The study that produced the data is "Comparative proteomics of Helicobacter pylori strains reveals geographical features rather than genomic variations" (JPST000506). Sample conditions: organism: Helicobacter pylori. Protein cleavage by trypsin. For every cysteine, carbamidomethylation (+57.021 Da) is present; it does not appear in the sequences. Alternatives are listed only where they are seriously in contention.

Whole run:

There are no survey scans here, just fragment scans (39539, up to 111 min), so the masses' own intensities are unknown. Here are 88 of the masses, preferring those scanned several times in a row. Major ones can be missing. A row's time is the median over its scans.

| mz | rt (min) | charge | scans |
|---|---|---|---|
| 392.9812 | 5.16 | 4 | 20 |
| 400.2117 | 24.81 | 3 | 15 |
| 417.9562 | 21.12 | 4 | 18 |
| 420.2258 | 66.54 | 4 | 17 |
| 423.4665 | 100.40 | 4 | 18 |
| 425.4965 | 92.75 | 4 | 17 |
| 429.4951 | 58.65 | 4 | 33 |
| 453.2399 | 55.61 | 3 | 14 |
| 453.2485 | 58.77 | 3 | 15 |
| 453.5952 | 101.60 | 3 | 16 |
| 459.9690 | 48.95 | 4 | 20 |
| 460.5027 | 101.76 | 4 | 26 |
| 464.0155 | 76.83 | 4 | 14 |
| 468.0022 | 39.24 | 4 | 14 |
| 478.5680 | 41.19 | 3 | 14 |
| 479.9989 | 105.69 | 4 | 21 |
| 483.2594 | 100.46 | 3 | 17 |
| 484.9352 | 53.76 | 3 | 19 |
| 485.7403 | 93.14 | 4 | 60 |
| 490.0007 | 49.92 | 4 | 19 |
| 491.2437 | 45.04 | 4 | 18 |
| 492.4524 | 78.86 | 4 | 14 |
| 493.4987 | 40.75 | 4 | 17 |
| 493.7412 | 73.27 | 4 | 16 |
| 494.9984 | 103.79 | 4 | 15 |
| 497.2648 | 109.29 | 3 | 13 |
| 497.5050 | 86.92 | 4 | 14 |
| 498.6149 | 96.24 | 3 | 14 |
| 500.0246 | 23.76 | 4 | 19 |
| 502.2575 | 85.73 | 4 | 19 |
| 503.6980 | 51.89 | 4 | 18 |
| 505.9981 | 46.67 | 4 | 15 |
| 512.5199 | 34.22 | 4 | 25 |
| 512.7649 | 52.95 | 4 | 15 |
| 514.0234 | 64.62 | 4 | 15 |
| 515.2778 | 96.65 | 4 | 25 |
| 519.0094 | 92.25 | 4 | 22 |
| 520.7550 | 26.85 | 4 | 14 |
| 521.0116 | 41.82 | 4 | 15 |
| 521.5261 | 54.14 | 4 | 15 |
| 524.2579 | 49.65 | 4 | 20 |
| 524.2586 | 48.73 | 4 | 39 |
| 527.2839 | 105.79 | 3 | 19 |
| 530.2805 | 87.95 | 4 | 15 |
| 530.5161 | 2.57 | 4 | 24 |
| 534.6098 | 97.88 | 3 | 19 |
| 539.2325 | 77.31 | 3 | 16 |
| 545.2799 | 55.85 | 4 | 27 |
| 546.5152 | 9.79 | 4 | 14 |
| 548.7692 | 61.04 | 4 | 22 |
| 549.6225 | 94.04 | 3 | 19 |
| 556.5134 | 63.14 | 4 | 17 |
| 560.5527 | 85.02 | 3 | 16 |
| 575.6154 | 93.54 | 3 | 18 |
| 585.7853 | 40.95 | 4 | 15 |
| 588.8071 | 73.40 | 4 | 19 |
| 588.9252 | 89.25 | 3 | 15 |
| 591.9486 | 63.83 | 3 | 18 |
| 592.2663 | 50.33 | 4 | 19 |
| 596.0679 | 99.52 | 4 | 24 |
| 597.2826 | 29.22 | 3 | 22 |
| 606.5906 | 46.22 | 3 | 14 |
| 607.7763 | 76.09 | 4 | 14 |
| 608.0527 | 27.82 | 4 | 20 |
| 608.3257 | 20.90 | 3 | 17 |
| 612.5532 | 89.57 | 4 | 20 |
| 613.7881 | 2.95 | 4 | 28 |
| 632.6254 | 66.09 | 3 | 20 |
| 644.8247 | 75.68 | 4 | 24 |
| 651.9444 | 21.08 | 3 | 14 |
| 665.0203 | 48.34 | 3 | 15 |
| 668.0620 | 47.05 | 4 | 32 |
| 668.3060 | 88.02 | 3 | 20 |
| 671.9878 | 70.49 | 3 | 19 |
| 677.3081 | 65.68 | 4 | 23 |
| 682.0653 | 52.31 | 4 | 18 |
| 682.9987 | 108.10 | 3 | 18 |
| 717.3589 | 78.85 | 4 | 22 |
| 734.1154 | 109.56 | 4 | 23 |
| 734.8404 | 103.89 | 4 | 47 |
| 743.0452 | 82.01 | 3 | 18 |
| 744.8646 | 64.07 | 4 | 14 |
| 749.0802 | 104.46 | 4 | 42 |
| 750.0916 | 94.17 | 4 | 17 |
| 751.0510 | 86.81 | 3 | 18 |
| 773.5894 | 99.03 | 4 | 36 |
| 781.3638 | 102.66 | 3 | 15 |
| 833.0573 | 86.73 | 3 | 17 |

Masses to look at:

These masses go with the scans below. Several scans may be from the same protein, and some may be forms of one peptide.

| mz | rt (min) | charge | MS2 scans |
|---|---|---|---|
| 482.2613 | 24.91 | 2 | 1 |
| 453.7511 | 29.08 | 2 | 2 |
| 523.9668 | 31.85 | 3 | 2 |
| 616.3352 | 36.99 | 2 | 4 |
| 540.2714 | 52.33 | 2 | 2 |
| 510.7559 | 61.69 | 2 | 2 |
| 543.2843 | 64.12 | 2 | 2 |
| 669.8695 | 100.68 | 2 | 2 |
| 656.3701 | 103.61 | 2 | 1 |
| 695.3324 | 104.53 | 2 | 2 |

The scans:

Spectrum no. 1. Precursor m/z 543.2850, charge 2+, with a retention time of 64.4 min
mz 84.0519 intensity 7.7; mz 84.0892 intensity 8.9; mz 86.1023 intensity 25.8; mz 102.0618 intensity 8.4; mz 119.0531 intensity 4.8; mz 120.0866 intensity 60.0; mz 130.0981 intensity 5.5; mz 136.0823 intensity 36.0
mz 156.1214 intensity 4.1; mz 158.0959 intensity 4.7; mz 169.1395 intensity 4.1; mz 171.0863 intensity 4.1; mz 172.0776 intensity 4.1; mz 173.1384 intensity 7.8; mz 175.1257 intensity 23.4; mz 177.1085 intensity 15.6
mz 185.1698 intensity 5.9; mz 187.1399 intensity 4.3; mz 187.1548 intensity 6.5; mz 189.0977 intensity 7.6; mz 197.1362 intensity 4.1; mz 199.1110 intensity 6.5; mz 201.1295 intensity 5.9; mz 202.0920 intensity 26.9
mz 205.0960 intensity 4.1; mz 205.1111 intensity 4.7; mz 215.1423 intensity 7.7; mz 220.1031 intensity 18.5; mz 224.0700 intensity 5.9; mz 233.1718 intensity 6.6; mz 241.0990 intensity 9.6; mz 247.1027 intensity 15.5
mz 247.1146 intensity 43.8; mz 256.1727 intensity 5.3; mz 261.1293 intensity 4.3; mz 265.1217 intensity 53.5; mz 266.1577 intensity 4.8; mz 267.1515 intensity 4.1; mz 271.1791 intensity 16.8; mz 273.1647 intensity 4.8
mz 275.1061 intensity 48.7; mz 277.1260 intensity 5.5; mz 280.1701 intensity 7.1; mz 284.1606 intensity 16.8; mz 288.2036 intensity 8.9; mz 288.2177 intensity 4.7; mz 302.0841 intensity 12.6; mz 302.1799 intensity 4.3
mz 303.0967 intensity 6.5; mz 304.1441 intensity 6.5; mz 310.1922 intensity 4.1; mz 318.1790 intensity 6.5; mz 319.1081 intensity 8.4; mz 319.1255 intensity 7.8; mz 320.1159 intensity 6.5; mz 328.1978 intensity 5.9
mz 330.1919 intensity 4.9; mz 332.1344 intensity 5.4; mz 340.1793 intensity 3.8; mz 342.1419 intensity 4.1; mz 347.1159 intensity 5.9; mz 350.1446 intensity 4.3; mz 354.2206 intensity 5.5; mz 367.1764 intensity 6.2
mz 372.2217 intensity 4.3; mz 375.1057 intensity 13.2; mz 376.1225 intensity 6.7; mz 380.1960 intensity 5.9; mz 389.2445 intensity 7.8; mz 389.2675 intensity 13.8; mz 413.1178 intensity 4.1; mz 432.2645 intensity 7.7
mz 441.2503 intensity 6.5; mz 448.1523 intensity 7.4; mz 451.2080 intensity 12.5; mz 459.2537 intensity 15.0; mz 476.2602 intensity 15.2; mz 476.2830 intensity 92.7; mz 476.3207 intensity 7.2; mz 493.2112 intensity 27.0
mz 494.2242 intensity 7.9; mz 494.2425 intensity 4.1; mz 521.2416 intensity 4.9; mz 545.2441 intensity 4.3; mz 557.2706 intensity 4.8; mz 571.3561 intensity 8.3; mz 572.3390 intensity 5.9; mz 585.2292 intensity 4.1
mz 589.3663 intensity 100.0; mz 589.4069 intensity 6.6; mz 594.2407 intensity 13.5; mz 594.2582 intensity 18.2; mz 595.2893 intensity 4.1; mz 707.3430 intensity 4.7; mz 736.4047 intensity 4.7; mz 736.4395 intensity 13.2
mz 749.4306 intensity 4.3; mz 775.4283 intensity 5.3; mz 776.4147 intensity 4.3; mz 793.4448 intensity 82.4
Best hit: EYGFISTLR - 99%
Source protein: DNA polymerase I (polA, P56105)
Identified fragments: {"y1": 175.1257, "y2": 288.2036, "y3": 389.2445, "y4": 476.2830, "y5": 589.3663, "y6": 736.4395, "y7": 793.4448, "b3": 350.1446, "y1-NH3": 158.0959, "y2-NH3": 271.1791, "y3-NH3": 372.2217, "y4-NH3": 459.2537, "y5-H2O": 571.3561, "y5-NH3": 572.3390, "y7-H2O": 775.4283, "y7-NH3": 776.4147, "b2-H2O": 275.1061, "b3-H2O": 332.1344, "a2": 265.1217, "int GF": 205.0960, "int TL": 215.1423, "int GFI": 318.1790}

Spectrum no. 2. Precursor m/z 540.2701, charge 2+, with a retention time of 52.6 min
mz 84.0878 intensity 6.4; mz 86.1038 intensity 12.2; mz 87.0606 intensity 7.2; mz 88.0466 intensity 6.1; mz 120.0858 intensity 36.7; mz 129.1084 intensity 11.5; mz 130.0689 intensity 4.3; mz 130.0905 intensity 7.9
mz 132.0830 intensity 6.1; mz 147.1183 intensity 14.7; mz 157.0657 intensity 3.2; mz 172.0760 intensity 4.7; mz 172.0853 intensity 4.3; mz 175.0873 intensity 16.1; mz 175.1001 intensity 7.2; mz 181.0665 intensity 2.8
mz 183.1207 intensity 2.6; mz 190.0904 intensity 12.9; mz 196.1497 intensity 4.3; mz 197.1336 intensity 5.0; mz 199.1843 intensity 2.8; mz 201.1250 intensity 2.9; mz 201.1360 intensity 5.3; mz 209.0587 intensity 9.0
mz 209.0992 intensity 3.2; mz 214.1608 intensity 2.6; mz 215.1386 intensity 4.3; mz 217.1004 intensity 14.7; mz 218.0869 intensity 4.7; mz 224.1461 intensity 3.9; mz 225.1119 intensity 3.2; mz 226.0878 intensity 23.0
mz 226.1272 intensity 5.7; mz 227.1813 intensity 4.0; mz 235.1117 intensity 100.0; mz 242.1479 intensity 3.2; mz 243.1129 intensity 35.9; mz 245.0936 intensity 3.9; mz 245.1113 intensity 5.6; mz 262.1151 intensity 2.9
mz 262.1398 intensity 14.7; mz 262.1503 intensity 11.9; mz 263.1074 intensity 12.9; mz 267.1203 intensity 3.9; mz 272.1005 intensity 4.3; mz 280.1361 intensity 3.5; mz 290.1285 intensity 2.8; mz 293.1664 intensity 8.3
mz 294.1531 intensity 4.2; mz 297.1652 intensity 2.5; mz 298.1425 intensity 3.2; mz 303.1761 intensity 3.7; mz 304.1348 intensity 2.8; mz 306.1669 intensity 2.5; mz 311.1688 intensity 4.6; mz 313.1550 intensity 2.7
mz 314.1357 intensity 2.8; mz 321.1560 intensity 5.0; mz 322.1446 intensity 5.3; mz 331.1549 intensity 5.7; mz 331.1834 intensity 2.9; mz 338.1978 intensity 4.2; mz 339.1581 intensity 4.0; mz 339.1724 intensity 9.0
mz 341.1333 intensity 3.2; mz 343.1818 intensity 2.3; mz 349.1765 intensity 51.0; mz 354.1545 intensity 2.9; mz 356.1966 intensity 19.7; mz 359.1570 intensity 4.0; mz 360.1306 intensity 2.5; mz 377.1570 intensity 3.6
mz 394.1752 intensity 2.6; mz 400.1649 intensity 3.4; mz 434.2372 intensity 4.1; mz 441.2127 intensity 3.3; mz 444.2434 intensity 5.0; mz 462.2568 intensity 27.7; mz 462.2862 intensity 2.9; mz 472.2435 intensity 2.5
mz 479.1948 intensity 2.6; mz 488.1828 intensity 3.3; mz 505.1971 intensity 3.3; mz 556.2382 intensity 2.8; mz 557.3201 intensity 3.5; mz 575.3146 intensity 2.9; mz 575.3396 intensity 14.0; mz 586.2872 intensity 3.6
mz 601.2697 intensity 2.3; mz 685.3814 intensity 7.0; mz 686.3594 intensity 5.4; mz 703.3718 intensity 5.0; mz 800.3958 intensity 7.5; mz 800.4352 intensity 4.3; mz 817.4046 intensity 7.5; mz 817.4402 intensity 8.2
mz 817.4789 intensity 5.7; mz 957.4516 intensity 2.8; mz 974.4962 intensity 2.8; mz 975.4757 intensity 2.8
Best hit: DFNQLLSDK - 99%
Source protein: DNA polymerase I (polA, P56105)
Identified fragments: {"y1": 147.1183, "y2": 262.1398, "y3": 349.1765, "y4": 462.2568, "y5": 575.3396, "y6": 703.3718, "y7": 817.4402, "b2": 263.1074, "b3": 377.1570, "b4": 505.1971, "y1-NH3": 130.0905, "y2-NH3": 245.1113, "y3-H2O": 331.1549, "y4-H2O": 444.2434, "y5-H2O": 557.3201, "y6-H2O": 685.3814, "y6-NH3": 686.3594, "b2-H2O": 245.0936, "b3-NH3": 360.1306, "b4-NH3": 488.1828, "b5-NH3": 601.2697, "b7-H2O": 800.3958, "a2": 235.1117, "int LS": 201.1250, "int QL": 242.1479, "int NQ": 243.1129, "int FN": 262.1151, "int NQL": 356.1966}

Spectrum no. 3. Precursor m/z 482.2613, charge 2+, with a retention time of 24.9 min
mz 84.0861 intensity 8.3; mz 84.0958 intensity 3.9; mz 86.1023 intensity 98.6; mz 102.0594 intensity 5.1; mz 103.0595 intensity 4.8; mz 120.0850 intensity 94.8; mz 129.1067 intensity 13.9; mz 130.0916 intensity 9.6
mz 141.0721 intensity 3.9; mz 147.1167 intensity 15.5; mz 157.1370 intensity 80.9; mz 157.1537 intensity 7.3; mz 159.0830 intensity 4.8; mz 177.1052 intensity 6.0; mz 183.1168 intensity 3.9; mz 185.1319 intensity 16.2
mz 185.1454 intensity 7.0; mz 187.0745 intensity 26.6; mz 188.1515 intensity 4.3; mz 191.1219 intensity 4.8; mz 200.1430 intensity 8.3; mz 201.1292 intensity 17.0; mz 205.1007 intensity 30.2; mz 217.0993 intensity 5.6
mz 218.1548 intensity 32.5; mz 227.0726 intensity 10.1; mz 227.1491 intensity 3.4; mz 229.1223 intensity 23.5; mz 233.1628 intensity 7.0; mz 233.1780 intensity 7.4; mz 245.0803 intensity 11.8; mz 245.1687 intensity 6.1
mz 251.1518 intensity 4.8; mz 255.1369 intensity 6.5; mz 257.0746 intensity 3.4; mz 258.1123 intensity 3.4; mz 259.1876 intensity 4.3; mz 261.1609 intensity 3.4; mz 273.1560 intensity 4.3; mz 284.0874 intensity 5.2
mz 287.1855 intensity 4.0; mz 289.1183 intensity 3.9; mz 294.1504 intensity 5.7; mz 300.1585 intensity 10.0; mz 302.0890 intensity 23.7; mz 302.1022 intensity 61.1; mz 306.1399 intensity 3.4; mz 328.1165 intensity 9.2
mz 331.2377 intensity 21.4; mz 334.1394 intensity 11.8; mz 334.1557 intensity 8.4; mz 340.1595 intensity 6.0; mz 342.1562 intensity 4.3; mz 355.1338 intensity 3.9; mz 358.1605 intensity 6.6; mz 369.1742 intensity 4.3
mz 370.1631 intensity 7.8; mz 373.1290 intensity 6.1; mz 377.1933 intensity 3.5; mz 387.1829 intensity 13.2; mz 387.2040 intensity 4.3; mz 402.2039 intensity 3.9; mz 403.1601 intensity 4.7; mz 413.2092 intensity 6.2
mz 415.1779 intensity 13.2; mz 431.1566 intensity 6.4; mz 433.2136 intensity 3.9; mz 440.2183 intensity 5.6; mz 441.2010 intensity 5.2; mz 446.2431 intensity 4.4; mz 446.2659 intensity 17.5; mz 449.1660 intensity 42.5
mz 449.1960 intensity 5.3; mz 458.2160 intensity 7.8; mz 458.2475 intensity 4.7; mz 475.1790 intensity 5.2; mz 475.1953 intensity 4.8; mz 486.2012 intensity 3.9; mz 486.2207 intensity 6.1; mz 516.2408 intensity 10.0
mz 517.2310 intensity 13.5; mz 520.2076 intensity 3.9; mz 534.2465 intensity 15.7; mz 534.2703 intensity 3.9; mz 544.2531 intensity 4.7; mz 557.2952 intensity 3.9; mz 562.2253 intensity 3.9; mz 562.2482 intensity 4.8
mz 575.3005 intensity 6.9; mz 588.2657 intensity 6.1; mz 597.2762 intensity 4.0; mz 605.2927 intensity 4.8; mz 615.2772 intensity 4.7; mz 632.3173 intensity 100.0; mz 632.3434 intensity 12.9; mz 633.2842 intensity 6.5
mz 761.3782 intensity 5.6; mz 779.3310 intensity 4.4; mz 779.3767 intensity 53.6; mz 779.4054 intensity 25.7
Best hit: ALFGEDLAK - 99%
Source protein: a variant or close relative of DNA polymerase I (polA, P56105)
Identified fragments: {"y1": 147.1167, "y2": 218.1548, "y3": 331.2377, "y4": 446.2659, "y5": 575.3005, "y6": 632.3173, "y7": 779.4054, "b2": 185.1319, "b6": 633.2842, "y1-H2O": 129.1067, "y1-NH3": 130.0916, "y2-H2O": 200.1430, "y2-NH3": 201.1292, "y5-H2O": 557.2952, "y7-H2O": 761.3782, "b6-H2O": 615.2772, "a2": 157.1370, "a6": 605.2927, "int GED-H2O": 284.0874, "int DLA": 300.1585, "int GED": 302.1022, "int FGE": 334.1394, "int EDL-H2O": 340.1595, "int EDL": 358.1605, "int FGED": 449.1660, "imm(F)": 120.0850}

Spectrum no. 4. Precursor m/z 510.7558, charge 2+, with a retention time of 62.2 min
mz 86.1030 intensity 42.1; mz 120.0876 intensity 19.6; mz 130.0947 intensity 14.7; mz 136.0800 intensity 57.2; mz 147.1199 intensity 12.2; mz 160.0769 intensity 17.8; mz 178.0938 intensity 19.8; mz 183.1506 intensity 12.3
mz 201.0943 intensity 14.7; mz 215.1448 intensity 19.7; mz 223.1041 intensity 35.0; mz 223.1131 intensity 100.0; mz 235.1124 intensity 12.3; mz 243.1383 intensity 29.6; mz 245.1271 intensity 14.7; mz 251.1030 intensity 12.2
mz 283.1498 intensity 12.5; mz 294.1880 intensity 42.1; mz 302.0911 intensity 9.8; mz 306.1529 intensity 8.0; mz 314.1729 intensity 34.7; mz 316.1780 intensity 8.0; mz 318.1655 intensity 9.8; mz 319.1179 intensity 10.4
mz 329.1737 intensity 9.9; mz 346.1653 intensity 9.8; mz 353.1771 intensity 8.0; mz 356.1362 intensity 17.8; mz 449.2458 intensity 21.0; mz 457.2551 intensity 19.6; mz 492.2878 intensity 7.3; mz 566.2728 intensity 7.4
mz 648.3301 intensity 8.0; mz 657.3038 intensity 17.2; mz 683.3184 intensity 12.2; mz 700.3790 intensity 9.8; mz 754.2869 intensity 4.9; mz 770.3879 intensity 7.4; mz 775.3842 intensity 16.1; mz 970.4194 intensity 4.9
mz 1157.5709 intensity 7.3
Best hit: SYIEAYFK - 99%
Source protein: DNA polymerase I (polA, P56105)
Identified fragments: {"y1": 147.1199, "y2": 294.1880, "y3": 457.2551, "y5": 657.3038, "y5 2+": 329.1737, "y6": 770.3879, "b2": 251.1030, "b3-H2O": 346.1653, "a2": 223.1041, "int IEA": 314.1729, "imm(Y)": 136.0800}

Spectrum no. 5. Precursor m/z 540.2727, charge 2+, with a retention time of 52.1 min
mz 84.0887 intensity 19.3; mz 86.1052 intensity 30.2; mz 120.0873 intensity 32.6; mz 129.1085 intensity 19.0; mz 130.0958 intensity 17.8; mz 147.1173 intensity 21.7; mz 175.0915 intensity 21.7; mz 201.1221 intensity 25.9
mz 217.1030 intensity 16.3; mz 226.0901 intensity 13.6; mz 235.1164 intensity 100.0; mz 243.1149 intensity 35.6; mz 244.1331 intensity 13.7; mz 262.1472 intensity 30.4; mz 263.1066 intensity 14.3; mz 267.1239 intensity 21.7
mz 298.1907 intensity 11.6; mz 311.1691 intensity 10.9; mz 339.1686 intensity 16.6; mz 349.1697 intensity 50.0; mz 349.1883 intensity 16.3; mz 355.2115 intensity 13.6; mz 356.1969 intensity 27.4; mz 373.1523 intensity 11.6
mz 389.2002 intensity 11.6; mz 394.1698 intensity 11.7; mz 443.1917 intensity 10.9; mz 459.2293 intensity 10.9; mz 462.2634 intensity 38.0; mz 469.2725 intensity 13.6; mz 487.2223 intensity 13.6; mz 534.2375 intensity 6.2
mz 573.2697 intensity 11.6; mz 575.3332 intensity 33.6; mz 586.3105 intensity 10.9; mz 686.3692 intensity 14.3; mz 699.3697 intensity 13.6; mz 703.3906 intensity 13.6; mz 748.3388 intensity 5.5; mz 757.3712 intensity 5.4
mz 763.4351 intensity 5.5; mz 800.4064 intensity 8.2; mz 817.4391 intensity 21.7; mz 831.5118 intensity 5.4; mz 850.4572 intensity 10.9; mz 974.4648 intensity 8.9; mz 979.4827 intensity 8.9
The same precursor as scan 2. Recurring here: that scan's b2, y1, y2, y3, y4, y5 and y7.
Best hit: DFNQLLSDK - 99%
Source protein: DNA polymerase I (polA, P56105)
Identified fragments: {"y1": 147.1173, "y2": 262.1472, "y3": 349.1697, "y4": 462.2634, "y5": 575.3332, "y6": 703.3906, "y7": 817.4391, "b2": 263.1066, "y2-H2O": 244.1331, "y6-NH3": 686.3692, "b7-H2O": 800.4064, "a2": 235.1164, "int LS": 201.1221, "int NQ": 243.1149, "int NQL": 356.1969, "int NQLL": 469.2725}

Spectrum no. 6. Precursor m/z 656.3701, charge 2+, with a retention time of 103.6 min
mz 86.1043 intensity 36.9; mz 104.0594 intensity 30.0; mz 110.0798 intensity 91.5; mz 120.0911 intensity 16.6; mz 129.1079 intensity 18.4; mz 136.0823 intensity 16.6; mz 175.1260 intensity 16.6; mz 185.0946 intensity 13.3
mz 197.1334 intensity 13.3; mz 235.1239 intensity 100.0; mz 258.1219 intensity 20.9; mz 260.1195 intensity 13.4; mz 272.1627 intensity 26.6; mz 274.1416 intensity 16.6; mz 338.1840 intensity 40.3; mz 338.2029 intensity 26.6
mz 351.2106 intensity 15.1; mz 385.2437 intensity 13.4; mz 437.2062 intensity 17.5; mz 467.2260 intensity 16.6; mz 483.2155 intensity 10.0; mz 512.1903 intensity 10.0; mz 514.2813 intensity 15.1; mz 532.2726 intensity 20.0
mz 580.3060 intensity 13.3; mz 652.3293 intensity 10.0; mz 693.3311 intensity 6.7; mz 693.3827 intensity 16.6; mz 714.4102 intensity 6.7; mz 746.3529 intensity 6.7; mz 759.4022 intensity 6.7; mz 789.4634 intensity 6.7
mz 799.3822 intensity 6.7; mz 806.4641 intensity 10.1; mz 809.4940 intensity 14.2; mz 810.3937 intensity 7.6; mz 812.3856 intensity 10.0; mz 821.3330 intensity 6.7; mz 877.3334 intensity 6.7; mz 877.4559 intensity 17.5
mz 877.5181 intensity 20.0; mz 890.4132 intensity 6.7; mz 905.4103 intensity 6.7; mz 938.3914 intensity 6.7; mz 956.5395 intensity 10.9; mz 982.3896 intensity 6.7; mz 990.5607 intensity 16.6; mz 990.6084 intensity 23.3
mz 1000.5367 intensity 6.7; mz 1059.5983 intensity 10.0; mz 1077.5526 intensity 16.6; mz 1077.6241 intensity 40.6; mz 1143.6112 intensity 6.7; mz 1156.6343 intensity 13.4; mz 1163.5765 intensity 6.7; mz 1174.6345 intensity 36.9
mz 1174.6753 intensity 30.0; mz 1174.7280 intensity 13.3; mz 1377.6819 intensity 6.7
Best hit: HPSIALILEYR - 99%
Source protein: DNA polymerase I (polA, P56105)
Identified fragments: {"y2": 338.1840, "y3": 467.2260, "y4": 580.3060, "y5": 693.3827, "y6": 806.4641, "y7": 877.5181, "y8": 990.6084, "y9": 1077.6241, "y10": 1174.6753, "b2": 235.1239, "y5-H2O 2+": 338.2029, "y6-NH3": 789.4634, "y9-H2O": 1059.5983, "y10-H2O": 1156.6343, "b7-H2O": 714.4102, "b9-H2O": 956.5395, "int SIA": 272.1627, "int SIAL": 385.2437}

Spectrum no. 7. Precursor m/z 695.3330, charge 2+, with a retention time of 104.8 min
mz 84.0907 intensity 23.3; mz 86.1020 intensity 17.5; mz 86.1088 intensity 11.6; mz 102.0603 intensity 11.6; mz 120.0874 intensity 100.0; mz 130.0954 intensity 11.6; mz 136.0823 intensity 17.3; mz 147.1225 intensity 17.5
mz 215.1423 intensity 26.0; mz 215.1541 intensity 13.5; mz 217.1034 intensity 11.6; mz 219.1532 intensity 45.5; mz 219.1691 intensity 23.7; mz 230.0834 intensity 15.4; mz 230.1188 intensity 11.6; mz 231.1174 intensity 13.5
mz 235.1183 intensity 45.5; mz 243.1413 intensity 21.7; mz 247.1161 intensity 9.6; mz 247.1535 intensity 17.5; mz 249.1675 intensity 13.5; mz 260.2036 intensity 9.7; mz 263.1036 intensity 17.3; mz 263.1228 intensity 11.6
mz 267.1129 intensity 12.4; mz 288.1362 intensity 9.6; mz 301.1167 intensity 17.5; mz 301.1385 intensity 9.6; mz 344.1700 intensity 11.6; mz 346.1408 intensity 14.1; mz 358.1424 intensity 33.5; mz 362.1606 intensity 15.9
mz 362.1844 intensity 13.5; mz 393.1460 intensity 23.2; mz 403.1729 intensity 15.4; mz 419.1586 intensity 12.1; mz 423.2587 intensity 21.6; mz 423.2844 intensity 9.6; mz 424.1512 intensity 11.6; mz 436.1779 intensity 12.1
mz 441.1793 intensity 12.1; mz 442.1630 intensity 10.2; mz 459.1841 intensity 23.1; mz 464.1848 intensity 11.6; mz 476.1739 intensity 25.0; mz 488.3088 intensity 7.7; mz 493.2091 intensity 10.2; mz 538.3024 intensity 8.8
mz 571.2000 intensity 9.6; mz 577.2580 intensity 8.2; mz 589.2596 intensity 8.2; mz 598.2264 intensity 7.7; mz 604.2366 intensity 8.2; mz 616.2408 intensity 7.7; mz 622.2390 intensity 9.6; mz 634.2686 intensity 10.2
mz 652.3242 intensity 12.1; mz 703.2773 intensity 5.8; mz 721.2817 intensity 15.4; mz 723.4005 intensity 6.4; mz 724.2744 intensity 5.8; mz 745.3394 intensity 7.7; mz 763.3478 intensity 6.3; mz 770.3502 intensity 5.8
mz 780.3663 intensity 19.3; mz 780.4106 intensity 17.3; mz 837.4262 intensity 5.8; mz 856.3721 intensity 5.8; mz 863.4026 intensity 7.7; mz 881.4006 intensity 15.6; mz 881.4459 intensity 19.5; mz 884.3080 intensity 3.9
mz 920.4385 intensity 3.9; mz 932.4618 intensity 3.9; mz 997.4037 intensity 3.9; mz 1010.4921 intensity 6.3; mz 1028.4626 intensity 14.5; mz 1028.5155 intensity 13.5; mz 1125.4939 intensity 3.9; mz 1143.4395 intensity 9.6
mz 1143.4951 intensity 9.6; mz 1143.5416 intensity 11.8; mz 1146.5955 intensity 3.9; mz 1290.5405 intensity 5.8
Best hit: VFDFTGANDYIK - 99%
Source protein: a variant or close relative of DNA polymerase I (polA, P56105)
Identified fragments: {"y2": 260.2036, "y3": 423.2587, "y4": 538.3024, "y5": 652.3242, "y6": 723.4005, "y6 2+": 362.1844, "y7": 780.4106, "y8": 881.4459, "y9": 1028.5155, "y10": 1143.5416, "b2": 247.1535, "b3": 362.1606, "y7-NH3": 763.3478, "y8-H2O": 863.4026, "y9-H2O": 1010.4921, "y10-H2O": 1125.4939, "b3-H2O": 344.1700, "a2": 219.1532, "int TGA": 230.1188, "int AND": 301.1167, "int GAND": 358.1424, "int NDY": 393.1460, "int ANDY": 464.1848}

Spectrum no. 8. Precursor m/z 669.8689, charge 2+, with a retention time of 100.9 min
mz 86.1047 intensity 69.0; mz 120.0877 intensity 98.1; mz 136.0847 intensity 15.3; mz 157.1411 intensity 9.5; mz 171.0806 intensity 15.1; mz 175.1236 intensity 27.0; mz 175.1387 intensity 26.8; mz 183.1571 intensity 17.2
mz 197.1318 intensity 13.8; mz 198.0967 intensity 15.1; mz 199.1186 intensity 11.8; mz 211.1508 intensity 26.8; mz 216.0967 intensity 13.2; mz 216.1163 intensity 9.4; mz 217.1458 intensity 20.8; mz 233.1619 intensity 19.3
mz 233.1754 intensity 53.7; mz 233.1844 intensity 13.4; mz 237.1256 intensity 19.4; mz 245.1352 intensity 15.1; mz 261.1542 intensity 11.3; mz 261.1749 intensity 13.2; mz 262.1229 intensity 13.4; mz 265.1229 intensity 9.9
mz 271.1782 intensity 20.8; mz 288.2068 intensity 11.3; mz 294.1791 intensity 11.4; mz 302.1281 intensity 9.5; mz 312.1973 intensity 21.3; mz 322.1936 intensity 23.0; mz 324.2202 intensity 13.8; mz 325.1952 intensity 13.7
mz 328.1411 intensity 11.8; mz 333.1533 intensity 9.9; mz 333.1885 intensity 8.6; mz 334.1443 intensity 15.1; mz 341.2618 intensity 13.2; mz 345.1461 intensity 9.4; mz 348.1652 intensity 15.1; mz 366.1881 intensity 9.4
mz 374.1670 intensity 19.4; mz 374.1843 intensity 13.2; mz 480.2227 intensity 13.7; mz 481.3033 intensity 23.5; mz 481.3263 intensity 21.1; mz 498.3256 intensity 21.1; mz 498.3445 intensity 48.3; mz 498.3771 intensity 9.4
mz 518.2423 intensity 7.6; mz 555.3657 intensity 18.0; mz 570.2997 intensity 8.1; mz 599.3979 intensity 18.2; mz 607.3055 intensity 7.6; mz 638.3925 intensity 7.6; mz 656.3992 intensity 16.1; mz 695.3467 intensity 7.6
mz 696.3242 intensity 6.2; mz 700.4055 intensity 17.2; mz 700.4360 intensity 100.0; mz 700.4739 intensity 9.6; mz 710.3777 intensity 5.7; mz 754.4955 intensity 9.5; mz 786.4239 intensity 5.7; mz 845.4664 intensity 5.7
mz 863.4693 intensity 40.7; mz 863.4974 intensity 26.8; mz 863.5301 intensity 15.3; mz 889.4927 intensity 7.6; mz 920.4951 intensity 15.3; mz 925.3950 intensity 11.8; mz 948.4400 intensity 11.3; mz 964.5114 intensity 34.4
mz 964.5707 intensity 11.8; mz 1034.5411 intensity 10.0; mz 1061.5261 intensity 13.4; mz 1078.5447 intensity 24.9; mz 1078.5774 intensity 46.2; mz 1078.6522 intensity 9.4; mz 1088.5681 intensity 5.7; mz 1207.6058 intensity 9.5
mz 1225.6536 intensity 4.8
Best hit: LFNTYTTPLLR - 99%
Source protein: DNA polymerase I (polA, P56105)
Identified fragments: {"y1": 175.1236, "y2": 288.2068, "y4": 498.3445, "y5": 599.3979, "y6": 700.4360, "y7": 863.4974, "y8": 964.5707, "y9": 1078.5774, "y10": 1225.6536, "b2": 261.1542, "y2-NH3": 271.1782, "y4-NH3": 481.3033, "y7-H2O": 845.4664, "y9-NH3": 1061.5261, "y10-H2O": 1207.6058, "b9-NH3": 1034.5411, "a2": 233.1619, "int TPL-H2O": 294.1791, "int TPL": 312.1973}

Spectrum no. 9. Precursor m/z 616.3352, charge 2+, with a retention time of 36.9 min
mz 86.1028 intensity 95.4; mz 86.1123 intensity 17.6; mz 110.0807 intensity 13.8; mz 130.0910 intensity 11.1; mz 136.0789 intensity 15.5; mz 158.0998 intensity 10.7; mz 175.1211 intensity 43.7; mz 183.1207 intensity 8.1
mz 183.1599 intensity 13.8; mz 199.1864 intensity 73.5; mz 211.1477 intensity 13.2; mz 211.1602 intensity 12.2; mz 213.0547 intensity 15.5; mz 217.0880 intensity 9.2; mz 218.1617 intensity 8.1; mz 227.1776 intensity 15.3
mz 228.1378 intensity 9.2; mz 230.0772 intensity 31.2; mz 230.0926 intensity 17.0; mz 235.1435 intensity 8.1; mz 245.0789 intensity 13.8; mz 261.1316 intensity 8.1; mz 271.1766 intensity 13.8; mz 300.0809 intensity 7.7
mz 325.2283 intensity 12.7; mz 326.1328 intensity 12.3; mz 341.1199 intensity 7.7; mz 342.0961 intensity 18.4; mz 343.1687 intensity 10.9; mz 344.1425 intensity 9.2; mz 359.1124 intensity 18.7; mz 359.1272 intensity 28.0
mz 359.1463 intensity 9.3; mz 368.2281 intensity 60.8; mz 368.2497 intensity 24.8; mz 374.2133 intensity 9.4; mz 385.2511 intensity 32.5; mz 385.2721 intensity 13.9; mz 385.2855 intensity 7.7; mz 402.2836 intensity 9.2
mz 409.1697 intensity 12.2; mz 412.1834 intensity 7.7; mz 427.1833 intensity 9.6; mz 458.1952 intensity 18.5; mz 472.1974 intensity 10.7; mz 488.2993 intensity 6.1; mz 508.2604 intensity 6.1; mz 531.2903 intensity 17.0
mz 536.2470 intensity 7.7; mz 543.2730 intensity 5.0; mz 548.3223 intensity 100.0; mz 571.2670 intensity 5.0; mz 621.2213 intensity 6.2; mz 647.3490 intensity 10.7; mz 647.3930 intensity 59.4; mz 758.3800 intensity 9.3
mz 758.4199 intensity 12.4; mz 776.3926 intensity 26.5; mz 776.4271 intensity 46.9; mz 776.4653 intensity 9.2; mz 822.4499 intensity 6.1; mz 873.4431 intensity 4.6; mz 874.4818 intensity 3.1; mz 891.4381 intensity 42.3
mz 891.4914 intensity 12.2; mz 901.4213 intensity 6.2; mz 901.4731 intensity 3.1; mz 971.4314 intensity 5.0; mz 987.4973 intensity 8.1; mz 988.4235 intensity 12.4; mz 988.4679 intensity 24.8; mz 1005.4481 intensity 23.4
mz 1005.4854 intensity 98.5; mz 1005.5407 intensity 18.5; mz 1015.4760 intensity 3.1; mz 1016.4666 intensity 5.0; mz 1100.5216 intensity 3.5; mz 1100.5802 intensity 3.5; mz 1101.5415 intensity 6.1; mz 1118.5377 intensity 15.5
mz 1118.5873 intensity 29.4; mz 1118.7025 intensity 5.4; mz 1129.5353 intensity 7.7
Best hit: ILNDEVYPLR - 99%
Source protein: DNA polymerase I (polA, P56105)
Identified fragments: {"y1": 175.1211, "y3": 385.2511, "y4": 548.3223, "y5": 647.3930, "y6": 776.4271, "y7": 891.4381, "y8": 1005.4854, "y9": 1118.5873, "b2": 227.1776, "y2-NH3": 271.1766, "y3-NH3": 368.2281, "y4-NH3": 531.2903, "y6-H2O": 758.4199, "y7-H2O": 873.4431, "y8-H2O": 987.4973, "y8-NH3": 988.4679, "y9-H2O": 1100.5802, "y9-NH3": 1101.5415, "a2": 199.1864, "int PL": 211.1477, "int LN": 228.1378, "int ND": 230.0772, "int DE": 245.0789, "int DEV-H2O": 326.1328, "int DEV": 344.1425, "int YPL": 374.2133, "int NDEV": 458.1952}

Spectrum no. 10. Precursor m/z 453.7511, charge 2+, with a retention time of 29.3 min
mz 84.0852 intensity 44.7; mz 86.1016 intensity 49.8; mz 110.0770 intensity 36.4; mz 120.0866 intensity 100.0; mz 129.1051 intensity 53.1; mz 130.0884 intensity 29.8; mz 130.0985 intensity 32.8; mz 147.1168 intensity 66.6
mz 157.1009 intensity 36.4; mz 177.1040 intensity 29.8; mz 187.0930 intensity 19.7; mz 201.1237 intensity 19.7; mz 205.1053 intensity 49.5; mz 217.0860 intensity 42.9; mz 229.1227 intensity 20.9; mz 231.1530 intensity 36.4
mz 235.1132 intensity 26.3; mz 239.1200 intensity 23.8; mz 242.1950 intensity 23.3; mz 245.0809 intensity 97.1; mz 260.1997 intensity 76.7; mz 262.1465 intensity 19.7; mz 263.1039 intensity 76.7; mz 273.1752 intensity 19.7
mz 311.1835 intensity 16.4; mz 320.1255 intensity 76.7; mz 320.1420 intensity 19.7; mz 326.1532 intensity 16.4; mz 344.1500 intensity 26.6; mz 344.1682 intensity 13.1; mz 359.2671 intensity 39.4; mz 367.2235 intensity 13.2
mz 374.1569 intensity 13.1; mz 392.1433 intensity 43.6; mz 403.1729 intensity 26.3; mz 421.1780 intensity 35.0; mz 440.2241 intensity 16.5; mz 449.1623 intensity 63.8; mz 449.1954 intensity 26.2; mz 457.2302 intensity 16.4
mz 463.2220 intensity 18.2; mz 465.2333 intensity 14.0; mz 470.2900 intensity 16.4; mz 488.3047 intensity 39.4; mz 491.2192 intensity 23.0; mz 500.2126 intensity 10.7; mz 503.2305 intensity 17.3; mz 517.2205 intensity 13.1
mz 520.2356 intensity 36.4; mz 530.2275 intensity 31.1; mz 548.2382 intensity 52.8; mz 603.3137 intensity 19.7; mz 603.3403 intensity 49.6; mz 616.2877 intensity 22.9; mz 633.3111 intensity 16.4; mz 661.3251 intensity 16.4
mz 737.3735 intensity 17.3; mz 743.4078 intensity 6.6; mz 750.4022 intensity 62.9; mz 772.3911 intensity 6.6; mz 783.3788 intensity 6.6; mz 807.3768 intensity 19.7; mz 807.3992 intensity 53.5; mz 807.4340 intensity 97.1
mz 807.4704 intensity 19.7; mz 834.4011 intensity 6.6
Best hit: VGFDEVLK - 99%
Source protein: DNA polymerase I (polA, P56105)
Identified fragments: {"y1": 147.1168, "y2": 260.1997, "y3": 359.2671, "y4": 488.3047, "y5": 603.3403, "y6": 750.4022, "y7": 807.4340, "b2": 157.1009, "b5": 548.2382, "y1-NH3": 130.0884, "y4-H2O": 470.2900, "b5-H2O": 530.2275, "a2": 129.1051, "int GFD": 320.1255, "int DEV": 344.1500, "int FDE": 392.1433, "int DEVL": 457.2302, "int FDEV": 491.2192}

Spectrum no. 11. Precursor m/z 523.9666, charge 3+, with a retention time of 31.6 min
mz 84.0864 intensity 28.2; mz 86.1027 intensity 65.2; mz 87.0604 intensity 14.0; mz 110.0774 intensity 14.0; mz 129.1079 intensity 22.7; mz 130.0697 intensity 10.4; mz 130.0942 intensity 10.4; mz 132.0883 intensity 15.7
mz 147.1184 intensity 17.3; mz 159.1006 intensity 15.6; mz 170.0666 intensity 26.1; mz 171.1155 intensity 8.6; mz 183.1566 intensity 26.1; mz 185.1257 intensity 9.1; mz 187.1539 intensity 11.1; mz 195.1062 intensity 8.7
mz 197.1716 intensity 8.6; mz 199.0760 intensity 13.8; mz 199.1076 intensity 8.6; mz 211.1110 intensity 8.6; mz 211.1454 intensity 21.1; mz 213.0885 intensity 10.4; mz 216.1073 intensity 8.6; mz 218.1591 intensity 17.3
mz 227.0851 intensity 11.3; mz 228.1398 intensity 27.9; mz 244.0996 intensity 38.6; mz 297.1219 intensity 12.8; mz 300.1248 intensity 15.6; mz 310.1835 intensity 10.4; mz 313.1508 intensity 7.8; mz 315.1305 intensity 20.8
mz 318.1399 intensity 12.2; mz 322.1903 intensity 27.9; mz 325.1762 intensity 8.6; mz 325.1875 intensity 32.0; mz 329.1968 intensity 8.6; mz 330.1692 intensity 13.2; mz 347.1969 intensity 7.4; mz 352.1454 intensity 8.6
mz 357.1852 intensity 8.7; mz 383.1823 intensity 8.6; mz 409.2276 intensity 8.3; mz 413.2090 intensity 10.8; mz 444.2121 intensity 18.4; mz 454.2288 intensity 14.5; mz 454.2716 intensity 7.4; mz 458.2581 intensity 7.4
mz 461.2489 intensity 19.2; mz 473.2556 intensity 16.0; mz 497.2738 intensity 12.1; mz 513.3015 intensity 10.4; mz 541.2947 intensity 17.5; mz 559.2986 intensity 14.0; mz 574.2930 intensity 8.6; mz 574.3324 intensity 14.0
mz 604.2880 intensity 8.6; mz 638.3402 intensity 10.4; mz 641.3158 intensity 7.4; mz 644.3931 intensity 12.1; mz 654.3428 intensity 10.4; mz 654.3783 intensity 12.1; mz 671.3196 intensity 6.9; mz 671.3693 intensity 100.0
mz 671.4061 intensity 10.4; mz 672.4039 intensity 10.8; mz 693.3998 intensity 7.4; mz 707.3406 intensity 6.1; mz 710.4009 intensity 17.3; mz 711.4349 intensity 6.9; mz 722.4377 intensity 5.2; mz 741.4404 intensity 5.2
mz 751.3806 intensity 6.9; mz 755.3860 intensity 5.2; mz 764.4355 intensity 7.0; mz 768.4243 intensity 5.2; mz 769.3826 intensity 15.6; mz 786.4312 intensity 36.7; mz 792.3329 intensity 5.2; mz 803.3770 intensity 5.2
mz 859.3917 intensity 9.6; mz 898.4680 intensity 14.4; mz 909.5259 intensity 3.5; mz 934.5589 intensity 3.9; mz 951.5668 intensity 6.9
Best hit: KLSETLNIPLNEAK - 99%
Source protein: a variant or close relative of DNA polymerase I (polA, P56105)
Identified fragments: {"y1": 147.1184, "y3": 347.1969, "y4": 461.2489, "y5": 574.3324, "y6": 671.3693, "y8": 898.4680, "b4": 458.2581, "b5": 559.2986, "b6": 672.4039, "b7": 786.4312, "y3-NH3": 330.1692, "y4-NH3": 444.2121, "y6-NH3": 654.3428, "y9-H2O 2+": 497.2738, "b5-H2O": 541.2947, "b6-H2O": 654.3783, "b7-H2O": 768.4243, "b7-NH3": 769.3826, "a6": 644.3931, "int NEA-H2O": 297.1219, "int NEA": 315.1305, "int NIP": 325.1875, "int PLNE": 454.2288}

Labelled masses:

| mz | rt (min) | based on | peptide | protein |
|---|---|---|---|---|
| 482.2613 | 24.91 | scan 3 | ALFGEDLAK | a variant or close relative of polA |
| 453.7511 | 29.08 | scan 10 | VGFDEVLK | polA |
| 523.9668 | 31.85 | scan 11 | KLSETLNIPLNEAK | a variant or close relative of polA |
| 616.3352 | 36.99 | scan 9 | ILNDEVYPLR | polA |
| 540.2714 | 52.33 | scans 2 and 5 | DFNQLLSDK | polA |
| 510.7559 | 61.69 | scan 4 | SYIEAYFK | polA |
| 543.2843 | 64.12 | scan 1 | EYGFISTLR | polA |
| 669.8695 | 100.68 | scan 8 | LFNTYTTPLLR | polA |
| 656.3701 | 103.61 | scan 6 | HPSIALILEYR | polA |
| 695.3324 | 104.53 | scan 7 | VFDFTGANDYIK | a variant or close relative of polA |

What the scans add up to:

- Scans 1, 2, 3, 4, 5, 6, 7, 8, 9, 10 and 11: 10 peptides of DNA polymerase I (polA, P56105) or of its close relatives.